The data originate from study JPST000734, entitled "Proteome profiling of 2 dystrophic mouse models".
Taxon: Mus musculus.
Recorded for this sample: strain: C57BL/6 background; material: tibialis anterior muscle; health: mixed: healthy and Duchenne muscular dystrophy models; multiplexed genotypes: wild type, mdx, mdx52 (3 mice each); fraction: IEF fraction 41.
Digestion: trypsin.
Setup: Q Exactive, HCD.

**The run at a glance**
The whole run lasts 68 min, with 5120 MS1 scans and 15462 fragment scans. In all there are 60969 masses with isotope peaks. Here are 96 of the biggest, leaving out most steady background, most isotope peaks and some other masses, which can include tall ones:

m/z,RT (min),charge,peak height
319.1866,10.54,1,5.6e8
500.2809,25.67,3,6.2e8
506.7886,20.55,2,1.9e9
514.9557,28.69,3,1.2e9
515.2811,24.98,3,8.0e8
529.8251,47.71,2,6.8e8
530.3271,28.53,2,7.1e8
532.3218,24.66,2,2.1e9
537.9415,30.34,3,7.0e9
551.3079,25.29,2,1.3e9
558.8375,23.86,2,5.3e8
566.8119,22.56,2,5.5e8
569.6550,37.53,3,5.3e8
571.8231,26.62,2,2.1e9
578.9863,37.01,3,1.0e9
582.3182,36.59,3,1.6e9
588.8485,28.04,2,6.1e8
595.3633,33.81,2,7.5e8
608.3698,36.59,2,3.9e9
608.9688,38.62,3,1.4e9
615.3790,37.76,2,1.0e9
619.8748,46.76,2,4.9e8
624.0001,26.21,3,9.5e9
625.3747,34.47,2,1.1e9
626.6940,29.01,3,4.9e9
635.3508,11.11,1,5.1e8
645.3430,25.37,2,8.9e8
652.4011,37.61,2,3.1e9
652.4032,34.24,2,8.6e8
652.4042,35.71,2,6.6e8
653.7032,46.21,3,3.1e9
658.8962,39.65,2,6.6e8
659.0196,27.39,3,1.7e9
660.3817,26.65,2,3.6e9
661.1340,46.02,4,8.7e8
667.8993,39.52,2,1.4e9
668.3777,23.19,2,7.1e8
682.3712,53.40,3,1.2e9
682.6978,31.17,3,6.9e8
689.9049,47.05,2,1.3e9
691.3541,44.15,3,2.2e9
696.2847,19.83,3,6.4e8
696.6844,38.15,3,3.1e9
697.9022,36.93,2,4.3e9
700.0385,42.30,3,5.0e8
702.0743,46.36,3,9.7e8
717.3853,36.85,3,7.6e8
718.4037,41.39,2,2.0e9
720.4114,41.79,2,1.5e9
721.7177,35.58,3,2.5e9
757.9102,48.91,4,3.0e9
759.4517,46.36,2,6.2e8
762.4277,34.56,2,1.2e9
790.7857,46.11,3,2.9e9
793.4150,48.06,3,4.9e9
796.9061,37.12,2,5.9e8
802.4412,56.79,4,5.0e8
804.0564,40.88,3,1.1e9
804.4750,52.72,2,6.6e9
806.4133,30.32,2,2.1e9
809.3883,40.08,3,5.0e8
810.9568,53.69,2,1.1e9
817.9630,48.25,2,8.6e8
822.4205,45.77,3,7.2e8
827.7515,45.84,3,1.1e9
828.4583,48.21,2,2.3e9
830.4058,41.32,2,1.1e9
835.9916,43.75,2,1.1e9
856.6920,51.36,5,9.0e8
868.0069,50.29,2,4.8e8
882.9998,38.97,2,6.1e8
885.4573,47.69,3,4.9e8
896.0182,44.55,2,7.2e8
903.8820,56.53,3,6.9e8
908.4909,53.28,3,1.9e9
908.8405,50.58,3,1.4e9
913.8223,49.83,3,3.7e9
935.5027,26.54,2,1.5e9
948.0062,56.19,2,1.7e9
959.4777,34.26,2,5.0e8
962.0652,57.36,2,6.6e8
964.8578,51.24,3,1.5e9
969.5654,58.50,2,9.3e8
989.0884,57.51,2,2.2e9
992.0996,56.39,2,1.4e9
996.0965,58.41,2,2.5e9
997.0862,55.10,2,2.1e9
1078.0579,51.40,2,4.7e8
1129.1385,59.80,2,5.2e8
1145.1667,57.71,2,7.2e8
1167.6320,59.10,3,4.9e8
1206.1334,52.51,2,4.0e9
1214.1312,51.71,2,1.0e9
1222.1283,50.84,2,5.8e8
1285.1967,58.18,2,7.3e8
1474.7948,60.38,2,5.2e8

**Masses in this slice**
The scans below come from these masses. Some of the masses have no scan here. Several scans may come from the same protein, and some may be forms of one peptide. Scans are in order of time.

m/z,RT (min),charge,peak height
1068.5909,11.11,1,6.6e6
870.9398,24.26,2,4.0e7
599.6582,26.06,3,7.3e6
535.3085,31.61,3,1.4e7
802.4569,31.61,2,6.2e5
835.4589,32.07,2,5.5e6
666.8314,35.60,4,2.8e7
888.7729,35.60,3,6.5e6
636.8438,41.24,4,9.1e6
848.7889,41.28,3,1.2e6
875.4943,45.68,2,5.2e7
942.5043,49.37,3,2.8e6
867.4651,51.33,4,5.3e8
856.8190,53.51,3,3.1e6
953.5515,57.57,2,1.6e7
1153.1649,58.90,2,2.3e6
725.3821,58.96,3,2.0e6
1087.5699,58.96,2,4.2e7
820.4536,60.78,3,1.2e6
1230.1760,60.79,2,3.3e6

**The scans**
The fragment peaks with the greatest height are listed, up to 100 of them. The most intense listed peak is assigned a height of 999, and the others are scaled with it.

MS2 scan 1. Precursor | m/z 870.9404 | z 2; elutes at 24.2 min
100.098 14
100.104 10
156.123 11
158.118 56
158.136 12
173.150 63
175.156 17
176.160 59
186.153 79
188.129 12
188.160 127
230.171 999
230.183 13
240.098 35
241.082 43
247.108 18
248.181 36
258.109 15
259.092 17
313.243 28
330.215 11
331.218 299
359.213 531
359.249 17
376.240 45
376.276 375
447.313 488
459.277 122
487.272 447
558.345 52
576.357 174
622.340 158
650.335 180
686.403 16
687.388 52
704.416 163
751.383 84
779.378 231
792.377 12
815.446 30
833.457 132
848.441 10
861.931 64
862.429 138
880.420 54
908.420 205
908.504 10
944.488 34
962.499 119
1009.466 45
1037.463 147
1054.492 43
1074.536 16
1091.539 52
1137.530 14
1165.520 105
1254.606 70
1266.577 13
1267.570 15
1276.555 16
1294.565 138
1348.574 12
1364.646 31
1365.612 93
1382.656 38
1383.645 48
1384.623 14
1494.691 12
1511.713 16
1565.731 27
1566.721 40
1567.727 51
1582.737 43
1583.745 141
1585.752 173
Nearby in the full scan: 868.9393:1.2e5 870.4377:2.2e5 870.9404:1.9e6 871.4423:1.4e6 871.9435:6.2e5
Assignment: (tmt)-EQYEEEQEAK(tmt) - 99%
Protein: Myosin-4 (Myh4, Q5SX39) (or a close relative)
Assigned peaks: intact tag 230.171 | b1 359.213 | y2 447.313 | b2 487.272 | y1 376.276 | a1 331.218 | b4 779.378 | b5 908.420 | b3 650.335 | y3 576.357 | y4 704.416 | a3 622.340 | b6 1037.463 | b8 1294.565 | precursor-NH3(2+) 862.429 | y5 833.457 | a2 459.277 | y6 962.499 | b7 1165.520 | b9 1365.612 | a4 751.383 | y8 1254.606 | precursor-H2O(2+) 861.931 | a5 880.420 | y7 1091.539 | y4-NH3 687.388 | y3-H2O 558.345 | a6 1009.466 | internal-EE-H2O 241.082 | y9 1382.656 | internal-EQ-H2O 240.098 | y6-H2O 944.488 | y9-H2O 1364.646 | y5-H2O 815.446 | y1-NH3 359.249 | internal-EE 259.092 | b8-H2O 1276.555 | y4-H2O 686.403 | internal-EQ 258.109 | a8 iso1 1267.570 | a7 1137.530 | a8 1266.577 | b9-NH3 1348.574

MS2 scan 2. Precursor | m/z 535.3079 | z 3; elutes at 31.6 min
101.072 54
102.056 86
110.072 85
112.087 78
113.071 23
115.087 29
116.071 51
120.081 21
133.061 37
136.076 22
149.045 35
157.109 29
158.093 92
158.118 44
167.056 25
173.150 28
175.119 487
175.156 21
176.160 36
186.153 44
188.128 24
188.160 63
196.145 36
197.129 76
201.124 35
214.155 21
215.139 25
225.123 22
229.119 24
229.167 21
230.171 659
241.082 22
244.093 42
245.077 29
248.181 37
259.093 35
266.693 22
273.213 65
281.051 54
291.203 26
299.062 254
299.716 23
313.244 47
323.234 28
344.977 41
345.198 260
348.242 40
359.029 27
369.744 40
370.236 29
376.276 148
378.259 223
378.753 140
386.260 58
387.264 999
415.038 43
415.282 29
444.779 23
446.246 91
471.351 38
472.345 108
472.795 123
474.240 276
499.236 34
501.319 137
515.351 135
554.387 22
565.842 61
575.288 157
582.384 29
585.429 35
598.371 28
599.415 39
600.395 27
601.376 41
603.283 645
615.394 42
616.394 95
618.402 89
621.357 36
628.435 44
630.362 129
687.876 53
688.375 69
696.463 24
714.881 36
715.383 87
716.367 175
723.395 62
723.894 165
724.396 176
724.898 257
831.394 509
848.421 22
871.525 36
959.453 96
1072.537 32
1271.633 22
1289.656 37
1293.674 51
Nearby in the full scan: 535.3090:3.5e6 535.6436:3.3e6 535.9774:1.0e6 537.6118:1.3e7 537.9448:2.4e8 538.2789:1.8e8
Assignment: (tmt)-DEEIDQLK(tmt)R - 99%
Protein: Myosin-4 (Myh4, Q5SX39) (or a close relative)
Assigned peaks: y4(2+) 387.264 | intact tag 230.171 | b3 603.283 | b5 831.394 | y1 175.119 | b2 474.240 | b1 345.198 | b4 716.367 | a3 575.288 | y4-NH3(2+) 378.753 | y6(2+) 501.319 | y2-NH3 515.351 | y8(2+) 630.362 | b6 959.453 | y1-NH3 158.093 | a2 446.246 | imm. E 102.056 | imm. R-NH3 112.087 | a4 688.375 | y7(2+) 565.842 | imm. Q 101.072 | y3-NH3 628.435 | internal-DQ 244.093 | internal-LK(tmt) 471.351 | y5-NH3 871.525 | y8-H2O(2+) 621.357 | internal-EE 259.093 | internal-ID-CO 201.124 | b7 1072.537 | y1-H2O 157.109 | y3(2+) 323.234 | internal-ID 229.119 | y5(2+) 444.779 | internal-EE-H2O 241.082 | y2(2+) 266.693

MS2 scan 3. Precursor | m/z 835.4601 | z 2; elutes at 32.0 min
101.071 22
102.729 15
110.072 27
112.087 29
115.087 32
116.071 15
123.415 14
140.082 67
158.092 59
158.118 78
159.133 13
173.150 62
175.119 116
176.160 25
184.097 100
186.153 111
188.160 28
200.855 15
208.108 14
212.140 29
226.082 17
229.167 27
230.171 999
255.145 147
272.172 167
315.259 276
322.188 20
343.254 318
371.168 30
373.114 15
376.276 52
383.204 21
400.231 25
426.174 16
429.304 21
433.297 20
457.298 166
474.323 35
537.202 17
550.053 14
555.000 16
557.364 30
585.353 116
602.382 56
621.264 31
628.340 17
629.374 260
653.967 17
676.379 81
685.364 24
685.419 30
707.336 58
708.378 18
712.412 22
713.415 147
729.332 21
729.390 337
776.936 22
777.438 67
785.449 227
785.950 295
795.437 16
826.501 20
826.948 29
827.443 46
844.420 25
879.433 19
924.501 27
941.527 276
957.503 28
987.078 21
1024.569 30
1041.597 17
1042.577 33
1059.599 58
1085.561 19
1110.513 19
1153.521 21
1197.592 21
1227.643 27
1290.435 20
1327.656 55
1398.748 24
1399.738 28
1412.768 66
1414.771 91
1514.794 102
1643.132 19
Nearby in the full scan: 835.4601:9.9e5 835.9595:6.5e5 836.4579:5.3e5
Assignment: (tmt)-INQQLDTK(succ)QPR - 90%
Protein: Myosin-4 (Myh4, Q5SX39) (or a close relative)
Assigned peaks: intact tag 230.171 | y5 729.390 | b1 343.254 | a1 315.259 | b6 941.527 | y2 272.172 | b2 457.298 | y2-NH3 255.145 | b4 713.415 | y1 175.119 | b3 585.353 | y1-NH3 158.092 | y10 1327.656 | precursor-NH3(2+) iso1 827.443 | b7 1042.577 | a4 685.419 | internal-NQQ 371.168 | a3 557.364 | b7-H2O 1024.569 | imm. R-NH3 112.087 | precursor-NH3(2+) 826.948 | y7 957.503 | b6-NH3 924.501 | y6 844.420 | y3 400.231 | b9 1398.748 | imm. Q 101.071 | y3-NH3 383.204 | a2 429.304 | b5 826.501 | y8 1085.561 | y4 628.340

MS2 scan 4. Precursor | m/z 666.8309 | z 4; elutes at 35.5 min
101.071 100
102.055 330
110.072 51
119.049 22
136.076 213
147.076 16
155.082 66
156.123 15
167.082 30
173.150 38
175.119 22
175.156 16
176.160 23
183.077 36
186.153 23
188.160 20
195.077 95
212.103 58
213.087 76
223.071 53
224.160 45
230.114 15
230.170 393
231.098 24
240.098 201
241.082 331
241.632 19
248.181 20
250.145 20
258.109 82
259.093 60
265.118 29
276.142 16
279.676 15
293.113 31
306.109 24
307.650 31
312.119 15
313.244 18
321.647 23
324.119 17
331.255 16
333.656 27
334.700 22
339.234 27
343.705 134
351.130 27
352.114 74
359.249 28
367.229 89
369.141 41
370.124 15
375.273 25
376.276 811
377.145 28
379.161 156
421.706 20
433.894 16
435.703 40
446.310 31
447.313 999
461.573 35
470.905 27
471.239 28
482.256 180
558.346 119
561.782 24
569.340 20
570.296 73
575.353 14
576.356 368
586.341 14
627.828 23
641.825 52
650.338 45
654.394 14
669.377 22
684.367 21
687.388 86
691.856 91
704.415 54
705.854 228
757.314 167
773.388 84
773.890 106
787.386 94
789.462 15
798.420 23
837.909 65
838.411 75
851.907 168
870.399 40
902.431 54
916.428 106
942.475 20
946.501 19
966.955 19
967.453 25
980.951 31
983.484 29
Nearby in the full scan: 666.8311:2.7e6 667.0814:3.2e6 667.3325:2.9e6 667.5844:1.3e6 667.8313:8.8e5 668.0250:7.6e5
Relative to scan 1, the neutral mass is about 923.43 Da heavier. The peaks in common include scan 1's y1, y2, y3 and y4.
Assignment: (tmt)-HDC(cam)DLLRE(me)QYEEEQEAK(tmt) - 90%
Protein: Myosin-4 (Myh4, Q5SX39) (or a close relative)
Assigned peaks: y2 447.313 | y1 376.276 | intact tag 230.170 | y3 576.356 | internal-EE-H2O 241.082 | imm. E 102.055 | b9(2+) 705.854 | imm. Y 136.076 | internal-EQ-H2O 240.098 | b2 482.256 | b11(2+) 851.907 | b4 757.314 | b4(2+) 379.161 | y4-H2O(2+) 343.705 | y3-H2O 558.346 | b12(2+) 916.428 | imm. Q 101.071 | b10(2+) 787.386 | b1 367.229 | y4-NH3 687.388 | internal-EQ 258.109 | b7(2+) 570.296 | internal-EE 259.093 | y4 704.415 | b8(2+) 641.825 | imm. H 110.072 | y2(2+) 224.160 | b5 870.399 | b5(2+) 435.703 | internal-YE 293.113 | b13(2+) 980.951 | b6 983.484 | internal-YE-CO 265.118 | y1-NH3 359.249 | b9(3+) iso1 471.239 | a1 339.234 | b9(3+) 470.905 | b7-NH3(2+) 561.782 | internal-EE-CO 231.098 | b3(2+) 321.647 | b2(2+) 241.632 | internal-EQ-CO 230.114 | y3-H2O(2+) 279.676

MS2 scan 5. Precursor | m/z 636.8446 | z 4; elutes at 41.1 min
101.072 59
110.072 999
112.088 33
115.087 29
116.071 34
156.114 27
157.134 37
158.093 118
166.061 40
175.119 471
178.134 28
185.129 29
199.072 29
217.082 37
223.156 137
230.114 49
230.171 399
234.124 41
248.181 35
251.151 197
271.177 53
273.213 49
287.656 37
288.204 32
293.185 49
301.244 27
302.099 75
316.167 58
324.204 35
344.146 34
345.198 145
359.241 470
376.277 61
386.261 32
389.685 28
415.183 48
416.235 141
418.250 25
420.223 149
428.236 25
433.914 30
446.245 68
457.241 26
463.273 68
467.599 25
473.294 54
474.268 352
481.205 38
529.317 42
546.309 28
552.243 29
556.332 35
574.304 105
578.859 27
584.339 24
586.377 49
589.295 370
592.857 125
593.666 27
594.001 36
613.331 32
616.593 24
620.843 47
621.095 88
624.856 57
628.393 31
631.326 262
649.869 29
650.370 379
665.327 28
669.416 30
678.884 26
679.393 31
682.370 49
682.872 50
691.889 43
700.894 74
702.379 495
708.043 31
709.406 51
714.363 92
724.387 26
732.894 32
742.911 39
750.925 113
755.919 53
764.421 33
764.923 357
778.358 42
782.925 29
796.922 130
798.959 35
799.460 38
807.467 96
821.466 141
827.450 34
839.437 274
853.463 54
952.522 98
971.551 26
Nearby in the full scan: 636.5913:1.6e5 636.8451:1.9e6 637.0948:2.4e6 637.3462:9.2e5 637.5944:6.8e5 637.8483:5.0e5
Assignment: (tmt)-N(deam)TQGM(ox)LK(tmt)DTQLHLDDALR - 99%
Protein: Myosin-4 (Myh4, Q5SX39)
Assigned peaks: imm. H 110.072 | y6 702.379 | y1 175.119 | y3 359.241 | intact tag 230.171 | y5 589.295 | y4 474.268 | y7 839.437 | b4 631.326 | internal-LH 251.151 | y7(2+) 420.223 | b1 345.198 | internal-LH-CO 223.156 | b10(2+) 796.922 | y1-NH3 158.093 | b3 574.304 | y8 952.522 | b5-CH4SO 714.363 | precursor-CH4SO(4+) iso1 621.095 | internal-DDA 302.099 | b2 446.245 | imm. Q 101.072 | b7(2+) 624.856 | b11(2+) 853.463 | internal-K(tmt)D 473.294 | y2-NH3 271.177 | b8(2+) iso1 682.872 | internal-LK(tmt)D 586.377 | b8(2+) 682.370 | internal-TQ 230.114 | internal-LDDA 415.183 | precursor-CH4SO(4+) 620.843 | b5 778.358 | internal-HLDD 481.205 | internal-DT 217.082 | internal-AL-CO 157.134 | internal-LDD 344.146 | b6-CH4SO 827.450 | imm. R-NH3 112.088 | y2 288.204 | b9(2+) 732.894 | internal-DT-H2O 199.072 | internal-AL 185.129 | a3 546.309 | y4-NH3 457.241 | a2 418.250 | b2-H2O 428.236

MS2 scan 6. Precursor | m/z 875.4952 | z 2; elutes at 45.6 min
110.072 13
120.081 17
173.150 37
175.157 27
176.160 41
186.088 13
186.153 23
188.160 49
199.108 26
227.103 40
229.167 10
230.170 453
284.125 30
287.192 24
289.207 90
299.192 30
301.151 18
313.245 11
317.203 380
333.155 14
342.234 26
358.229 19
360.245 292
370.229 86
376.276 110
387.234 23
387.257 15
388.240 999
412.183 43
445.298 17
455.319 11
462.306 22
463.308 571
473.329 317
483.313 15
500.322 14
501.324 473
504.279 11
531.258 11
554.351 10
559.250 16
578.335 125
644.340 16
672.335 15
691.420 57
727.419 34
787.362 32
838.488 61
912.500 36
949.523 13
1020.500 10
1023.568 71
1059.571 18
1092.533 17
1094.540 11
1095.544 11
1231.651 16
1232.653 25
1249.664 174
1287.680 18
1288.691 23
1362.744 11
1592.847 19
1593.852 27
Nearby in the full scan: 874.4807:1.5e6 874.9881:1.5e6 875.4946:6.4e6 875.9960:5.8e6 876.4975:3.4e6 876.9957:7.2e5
Assignment: (tmt)-SAIPEGQFIDSK(tmt) - 99%
Protein: Myosin-4 (Myh4, Q5SX39) (or a close relative)
Assigned peaks: b2 388.240 | y2 463.308 | b3 501.324 | intact tag 230.170 | b1 317.203 | a3 473.329 | a2 360.245 | y9 1249.664 | y3 578.335 | y1 376.276 | a1 289.207 | b2-H2O 370.229 | y7 1023.568 | y5 838.488 | y4 691.420 | internal-PEGQ 412.183 | internal-PE 227.103 | b7 912.500 | b5 727.419 | internal-PEG 284.125 | internal-PE-CO 199.108 | b10 iso1 1288.691 | b10 1287.680 | b8 1059.571 | imm. F 120.081 | y2-H2O 445.298 | internal-PEGQF 559.250 | y9-H2O 1231.651 | internal-PEGQFI 672.335 | b3-H2O 483.313 | internal-GQF 333.155 | internal-GQ 186.088 | y6-NH3 949.523 | y10 1362.744

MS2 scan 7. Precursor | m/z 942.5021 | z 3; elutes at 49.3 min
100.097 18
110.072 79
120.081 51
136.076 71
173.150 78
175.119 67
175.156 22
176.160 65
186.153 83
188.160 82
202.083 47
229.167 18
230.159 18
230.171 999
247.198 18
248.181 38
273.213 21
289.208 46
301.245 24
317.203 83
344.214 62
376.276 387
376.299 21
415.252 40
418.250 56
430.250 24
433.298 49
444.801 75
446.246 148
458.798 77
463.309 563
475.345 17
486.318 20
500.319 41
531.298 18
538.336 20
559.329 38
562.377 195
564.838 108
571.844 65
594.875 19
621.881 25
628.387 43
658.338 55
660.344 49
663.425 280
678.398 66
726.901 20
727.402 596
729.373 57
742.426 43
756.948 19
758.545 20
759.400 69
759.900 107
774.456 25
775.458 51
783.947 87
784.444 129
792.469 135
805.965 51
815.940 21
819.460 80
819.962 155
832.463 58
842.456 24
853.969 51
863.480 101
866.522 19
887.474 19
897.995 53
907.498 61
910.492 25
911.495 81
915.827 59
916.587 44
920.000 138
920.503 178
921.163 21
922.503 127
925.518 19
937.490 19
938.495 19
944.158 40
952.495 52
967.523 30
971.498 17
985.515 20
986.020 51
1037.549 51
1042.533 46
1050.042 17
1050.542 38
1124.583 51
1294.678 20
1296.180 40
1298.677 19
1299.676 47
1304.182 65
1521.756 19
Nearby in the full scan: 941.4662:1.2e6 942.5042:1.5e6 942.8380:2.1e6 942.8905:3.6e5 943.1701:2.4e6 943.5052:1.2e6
Assignment: (tmt)-SELK(tmt)M(ox)EID(-h2o)DLASNMETVSK(tmt) - 40% or (tmt)-SELK(tmt)M(ox)EIDD(-h2o)LASNMETVSK(tmt) - 40% or (tmt)-SELK(tmt)M(ox)E(-h2o)IDDLASNMETVSK(tmt) - 5%
These differ only in where the modification sits.
Protein: Myosin-4 (Myh4, Q5SX39)
Assigned peaks for the first candidate: intact tag 230.171 | y2 463.309 | y1 376.276 | y4 663.425 | y3 562.377 | b2 446.246 | y5 792.469 | b9(2+) iso1 759.900 | b1 317.203 | b4(2+) 458.798 | b9(2+) 759.400 | a2 418.250 | y8 1124.583 | y7 1037.549 | a1 289.208 | b4 916.587 | b3 559.329 | y5-H2O 774.456 | b11-H2O(2+) 842.456 | precursor-CH4SO(3+) 921.163 | b10(2+) 815.940

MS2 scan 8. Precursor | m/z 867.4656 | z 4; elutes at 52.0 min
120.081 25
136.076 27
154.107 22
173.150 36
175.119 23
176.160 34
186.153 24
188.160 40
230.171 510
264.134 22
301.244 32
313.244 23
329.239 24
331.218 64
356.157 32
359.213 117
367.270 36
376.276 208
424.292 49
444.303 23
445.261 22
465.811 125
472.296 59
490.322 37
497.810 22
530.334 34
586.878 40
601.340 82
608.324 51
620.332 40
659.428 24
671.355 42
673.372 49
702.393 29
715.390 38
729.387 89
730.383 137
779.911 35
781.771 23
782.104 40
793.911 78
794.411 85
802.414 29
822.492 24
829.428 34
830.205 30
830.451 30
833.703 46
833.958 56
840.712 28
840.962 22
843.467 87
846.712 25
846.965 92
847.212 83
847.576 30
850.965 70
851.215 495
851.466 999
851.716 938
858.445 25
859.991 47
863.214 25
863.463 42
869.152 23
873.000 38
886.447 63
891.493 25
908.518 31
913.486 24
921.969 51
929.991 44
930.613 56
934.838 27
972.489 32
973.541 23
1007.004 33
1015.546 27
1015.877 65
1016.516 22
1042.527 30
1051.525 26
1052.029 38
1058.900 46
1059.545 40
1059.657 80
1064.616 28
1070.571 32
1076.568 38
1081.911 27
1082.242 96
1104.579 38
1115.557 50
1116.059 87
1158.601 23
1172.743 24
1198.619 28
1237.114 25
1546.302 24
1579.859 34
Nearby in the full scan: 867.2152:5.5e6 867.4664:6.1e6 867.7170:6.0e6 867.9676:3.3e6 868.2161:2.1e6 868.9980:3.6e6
Assignment: (tmt)-ELEEISERLEEAGGATSAQIEM(ox)NK(tmt)K(tmt) isolated at M+1 - 90%
Protein: Myosin-4 (Myh4, Q5SX39) (or a close relative)
Assigned peaks: precursor-CH4SO(4+) iso1 851.466 | precursor-CH4SO(4+) iso2 851.716 | intact tag 230.171 | precursor-CH4SO(4+) 851.215 | y1 376.276 | b4 730.383 | y4-CH4SO(2+) 465.811 | b1 359.213 | b10(2+) 729.387 | b19(2+) iso1 1116.059 | b5 843.467 | b11(2+) iso1 794.411 | b3 601.340 | y5-CH4SO 1059.657 | b11(2+) 793.911 | a1 331.218 | b14(2+) 886.447 | b2 472.296 | y4-CH4SO 930.613 | b8(2+) 608.324 | b15(2+) 921.969 | b19(2+) 1115.557 | y3(2+) 424.292 | b7 1059.545 | b18(2+) iso1 1052.029 | y2(2+) 367.270 | b12(2+) 829.428 | b17-H2O(2+) 1007.004 | b16(2+) 972.489 | y3 847.576 | b18-H2O(2+) 1042.527 | b8-NH3 1198.619 | b18(2+) 1051.525 | y6-CH4SO 1172.743 | a2 444.303 | y4(2+) 497.810

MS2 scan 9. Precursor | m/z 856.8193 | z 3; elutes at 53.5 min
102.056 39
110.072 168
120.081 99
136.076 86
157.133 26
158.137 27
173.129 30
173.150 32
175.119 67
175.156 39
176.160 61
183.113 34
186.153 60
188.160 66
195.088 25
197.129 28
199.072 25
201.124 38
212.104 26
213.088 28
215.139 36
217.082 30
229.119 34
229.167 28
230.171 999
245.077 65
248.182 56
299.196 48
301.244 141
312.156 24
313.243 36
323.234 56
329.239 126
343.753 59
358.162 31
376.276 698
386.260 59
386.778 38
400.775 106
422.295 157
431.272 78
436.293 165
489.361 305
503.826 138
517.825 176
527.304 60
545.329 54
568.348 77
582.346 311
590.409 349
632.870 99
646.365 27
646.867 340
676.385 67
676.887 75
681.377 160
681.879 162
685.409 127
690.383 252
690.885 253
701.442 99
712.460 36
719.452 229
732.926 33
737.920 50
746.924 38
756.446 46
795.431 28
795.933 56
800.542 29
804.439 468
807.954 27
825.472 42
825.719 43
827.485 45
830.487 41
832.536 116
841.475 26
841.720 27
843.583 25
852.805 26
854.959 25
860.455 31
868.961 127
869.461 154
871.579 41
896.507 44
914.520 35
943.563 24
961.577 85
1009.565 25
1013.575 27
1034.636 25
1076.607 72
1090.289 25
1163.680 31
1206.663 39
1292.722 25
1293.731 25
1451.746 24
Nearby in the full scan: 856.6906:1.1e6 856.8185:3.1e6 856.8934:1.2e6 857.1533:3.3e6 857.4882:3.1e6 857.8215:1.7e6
Assignment: (tmt)-VK(tmt)NAYEESLDQ(deam)LETLK(tmt) - 99%
Protein: Myosin-4 (Myh4, Q5SX39)
Assigned peaks: intact tag 230.171 | y1 376.276 | b10(2+) 804.439 | y3 590.409 | b7(2+) 646.867 | b6(2+) 582.346 | y2 489.361 | b8(2+) iso1 690.885 | b8(2+) 690.383 | y4 719.452 | b5(2+) 517.825 | b4(2+) 436.293 | b8-H2O(2+) iso1 681.879 | b8-H2O(2+) 681.377 | b11(2+) iso1 869.461 | a1 301.244 | b11(2+) 868.961 | b1 329.239 | y5 832.536 | b3(2+) 400.775 | y4-H2O 701.442 | imm. Y 136.076 | y6 961.577 | y7 1076.607 | internal-DQ(deam) 245.077 | b2(2+) 343.753 | b10-NH3(2+) 795.933 | b9-H2O(2+) 737.920 | b4 871.579 | imm. E 102.056 | internal-SL 201.124 | b9(2+) 746.924 | internal-TL 215.139 | internal-LD 229.119 | internal-SL-H2O 183.113 | b11-NH3(2+) 860.455 | b6 1163.680 | internal-LDQ(deam) 358.162 | internal-SL-CO 173.129 | internal-ES 217.082 | b3 800.542 | b10-H2O(2+) 795.431 | internal-TL-H2O 197.129 | b7 iso1 1293.731 | b7 1292.722 | b5 1034.636 | internal-ES-H2O 199.072 | a4 843.583 | y6-H2O 943.563

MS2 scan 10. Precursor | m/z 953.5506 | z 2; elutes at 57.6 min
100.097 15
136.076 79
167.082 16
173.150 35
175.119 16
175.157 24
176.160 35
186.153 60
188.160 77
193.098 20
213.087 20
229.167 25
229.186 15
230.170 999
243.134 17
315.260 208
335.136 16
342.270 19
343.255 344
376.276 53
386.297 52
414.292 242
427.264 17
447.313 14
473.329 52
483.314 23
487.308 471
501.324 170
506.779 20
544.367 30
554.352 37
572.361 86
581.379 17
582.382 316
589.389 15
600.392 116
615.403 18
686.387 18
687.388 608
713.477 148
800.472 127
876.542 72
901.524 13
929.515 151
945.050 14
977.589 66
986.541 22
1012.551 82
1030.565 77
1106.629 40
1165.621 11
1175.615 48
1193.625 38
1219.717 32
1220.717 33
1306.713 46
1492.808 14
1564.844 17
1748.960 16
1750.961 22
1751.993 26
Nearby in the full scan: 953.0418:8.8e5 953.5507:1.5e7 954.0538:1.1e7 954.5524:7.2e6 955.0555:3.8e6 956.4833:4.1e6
Assignment: (tmt)-LASADIETYLLE(-h2o)K(tmt) - 90%
Protein: Myosin-4 (Myh4, Q5SX39) (or a close relative)
Assigned peaks: intact tag 230.170 | b5 687.388 | y2 487.308 | b1 343.255 | y3-H2O 582.382 | b2 414.292 | a1 315.260 | b3 501.324 | b7 929.515 | y4 713.477 | b6 800.472 | y3 600.392 | b4 572.361 | b8-H2O 1012.551 | imm. Y 136.076 | b8 1030.565 | y5 876.542 | y6 977.589 | y1 376.276 | a3 473.329 | a2 386.297 | b9-H2O 1175.615 | b10 1306.713 | y7 1106.629 | b9 1193.625 | b4-H2O 554.352 | y8 iso1 1220.717 | y8 1219.717 | a4 544.367 | b3-H2O 483.314 | internal-IE 243.134 | y11 1492.808 | a7 901.524

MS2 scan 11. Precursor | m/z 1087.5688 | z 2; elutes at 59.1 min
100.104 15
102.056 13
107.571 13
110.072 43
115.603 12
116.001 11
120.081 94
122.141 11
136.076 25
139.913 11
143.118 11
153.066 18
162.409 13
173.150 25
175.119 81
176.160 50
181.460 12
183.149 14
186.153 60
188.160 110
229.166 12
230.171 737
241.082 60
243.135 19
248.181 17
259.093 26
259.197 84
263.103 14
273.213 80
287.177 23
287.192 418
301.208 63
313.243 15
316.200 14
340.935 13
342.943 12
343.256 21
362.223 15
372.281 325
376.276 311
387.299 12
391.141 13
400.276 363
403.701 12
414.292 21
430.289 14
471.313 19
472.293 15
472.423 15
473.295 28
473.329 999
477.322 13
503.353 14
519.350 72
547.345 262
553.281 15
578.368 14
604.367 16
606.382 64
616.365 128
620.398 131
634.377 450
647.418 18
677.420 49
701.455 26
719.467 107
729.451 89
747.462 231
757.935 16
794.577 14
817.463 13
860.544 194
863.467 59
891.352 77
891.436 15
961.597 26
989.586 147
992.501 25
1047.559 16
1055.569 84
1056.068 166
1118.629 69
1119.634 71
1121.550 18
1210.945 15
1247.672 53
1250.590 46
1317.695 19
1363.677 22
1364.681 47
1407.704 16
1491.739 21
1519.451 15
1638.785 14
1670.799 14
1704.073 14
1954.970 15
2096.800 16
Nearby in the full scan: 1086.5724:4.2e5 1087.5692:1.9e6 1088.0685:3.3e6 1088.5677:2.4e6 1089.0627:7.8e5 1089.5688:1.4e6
Assignment: (tmt)-GIFSILEEEC(cam)M(ox)FPK(tmt) - 99%
Protein: Myosin-4 (Myh4, Q5SX39) (or a close relative)
Assigned peaks: y2 473.329 | intact tag 230.171 | b4 634.377 | b1 287.192 | b2 400.276 | a2 372.281 | y1 376.276 | b3 547.345 | b5 747.462 | b6 860.544 | precursor-CH4SO(2+) iso1 1056.068 | b7 989.586 | y3 620.398 | b4-H2O 616.365 | a5 719.467 | imm. F 120.081 | b5-H2O 729.451 | a1 259.197 | precursor-CH4SO(2+) 1055.569 | a3 519.350 | b8 iso1 1119.634 | b8 1118.629 | a4 606.382 | internal-EE-H2O 241.082 | y5-CH4SO 863.467 | b9 1247.672 | y8-CH4SO 1250.590 | internal-EE 259.093 | a7 961.597 | y9-CH4SO 1363.677 | internal-LE 243.135 | y7-CH4SO 1121.550 | b10 1407.704 | imm. E 102.056

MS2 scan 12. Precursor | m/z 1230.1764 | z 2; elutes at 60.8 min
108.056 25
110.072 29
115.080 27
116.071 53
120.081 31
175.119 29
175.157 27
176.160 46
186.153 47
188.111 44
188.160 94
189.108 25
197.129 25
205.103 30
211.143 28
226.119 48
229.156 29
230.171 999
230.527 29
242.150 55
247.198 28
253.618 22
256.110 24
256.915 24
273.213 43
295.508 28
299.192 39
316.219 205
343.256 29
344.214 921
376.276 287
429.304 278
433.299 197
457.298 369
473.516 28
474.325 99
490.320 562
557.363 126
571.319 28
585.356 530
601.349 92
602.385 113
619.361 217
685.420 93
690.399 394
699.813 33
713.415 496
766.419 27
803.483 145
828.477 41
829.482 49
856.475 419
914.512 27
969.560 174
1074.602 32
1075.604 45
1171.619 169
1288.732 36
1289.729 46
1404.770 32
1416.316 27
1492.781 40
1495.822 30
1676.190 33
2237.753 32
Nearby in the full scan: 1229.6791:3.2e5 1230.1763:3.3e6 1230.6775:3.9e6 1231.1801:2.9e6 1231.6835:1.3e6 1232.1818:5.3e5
Assignment: (tmt)-NLQQE(me)ISDLTE(me)QIAEGGK(tmt) - 90%
Protein: Myosin-4 (Myh4, Q5SX39) (or a close relative)
Assigned peaks: intact tag 230.171 | b1 344.214 | y3 490.320 | b3 585.356 | b4 713.415 | b5 856.475 | y5 690.399 | b2 457.298 | y1 376.276 | a2 429.304 | y4 619.361 | a1 316.219 | y2 433.299 | b6 969.560 | b8 1171.619 | y6 803.483 | a3 557.363 | a4 685.420 | y4-H2O 601.349 | internal-LQ 242.150 | y10 iso1 1289.729 | a5 828.477 | y10 1288.732 | y8 1074.602 | y7-NH3 914.512

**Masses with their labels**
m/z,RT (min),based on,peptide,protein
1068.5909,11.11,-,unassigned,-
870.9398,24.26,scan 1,(tmt)-EQYEEEQEAK(tmt),Myh4 (or a close relative)
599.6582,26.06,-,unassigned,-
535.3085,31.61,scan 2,(tmt)-DEEIDQLK(tmt)R,Myh4 (or a close relative)
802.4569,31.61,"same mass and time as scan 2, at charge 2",(tmt)-DEEIDQLK(tmt)R,Myh4 (or a close relative)
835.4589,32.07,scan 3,(tmt)-INQQLDTK(succ)QPR,Myh4 (or a close relative)
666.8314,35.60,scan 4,(tmt)-HDC(cam)DLLRE(me)QYEEEQEAK(tmt),Myh4 (or a close relative)
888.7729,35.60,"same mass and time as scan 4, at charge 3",(tmt)-HDC(cam)DLLRE(me)QYEEEQEAK(tmt),Myh4 (or a close relative)
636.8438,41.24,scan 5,(tmt)-N(deam)TQGM(ox)LK(tmt)DTQLHLDDALR,Myh4
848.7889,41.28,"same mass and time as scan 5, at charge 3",(tmt)-N(deam)TQGM(ox)LK(tmt)DTQLHLDDALR,Myh4
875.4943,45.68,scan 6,(tmt)-SAIPEGQFIDSK(tmt),Myh4 (or a close relative)
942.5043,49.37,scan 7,(tmt)-SELK(tmt)M(ox)EID(-h2o)DLASNMETVSK(tmt) (site uncertain),Myh4
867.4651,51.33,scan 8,(tmt)-ELEEISERLEEAGGATSAQIEM(ox)NK(tmt)K(tmt) isolated at M+1,Myh4 (or a close relative)
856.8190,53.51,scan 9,(tmt)-VK(tmt)NAYEESLDQ(deam)LETLK(tmt),Myh4
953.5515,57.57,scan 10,(tmt)-LASADIETYLLE(-h2o)K(tmt),Myh4 (or a close relative)
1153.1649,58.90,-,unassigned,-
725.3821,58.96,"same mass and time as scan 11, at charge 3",(tmt)-GIFSILEEEC(cam)M(ox)FPK(tmt),Myh4 (or a close relative)
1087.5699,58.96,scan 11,(tmt)-GIFSILEEEC(cam)M(ox)FPK(tmt),Myh4 (or a close relative)
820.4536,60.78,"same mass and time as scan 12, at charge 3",(tmt)-NLQQE(me)ISDLTE(me)QIAEGGK(tmt),Myh4 (or a close relative)
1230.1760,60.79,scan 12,(tmt)-NLQQE(me)ISDLTE(me)QIAEGGK(tmt),Myh4 (or a close relative)

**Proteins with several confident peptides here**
- Scans 1, 2, 3, 4, 5, 6, 7, 8, 9, 10, 11 and 12: 12 peptides of Myosin-4 (Myh4, Q5SX39). These scans cover residues 261-273, 446-456, 532-545, 732-743, 1146-1170, 1226-1244, 1342-1358, 1488-1503, 1508-1525, 1584-1592 and 1649-1666 of its 1939 residues. 9 of the peptides could also come from a close relative.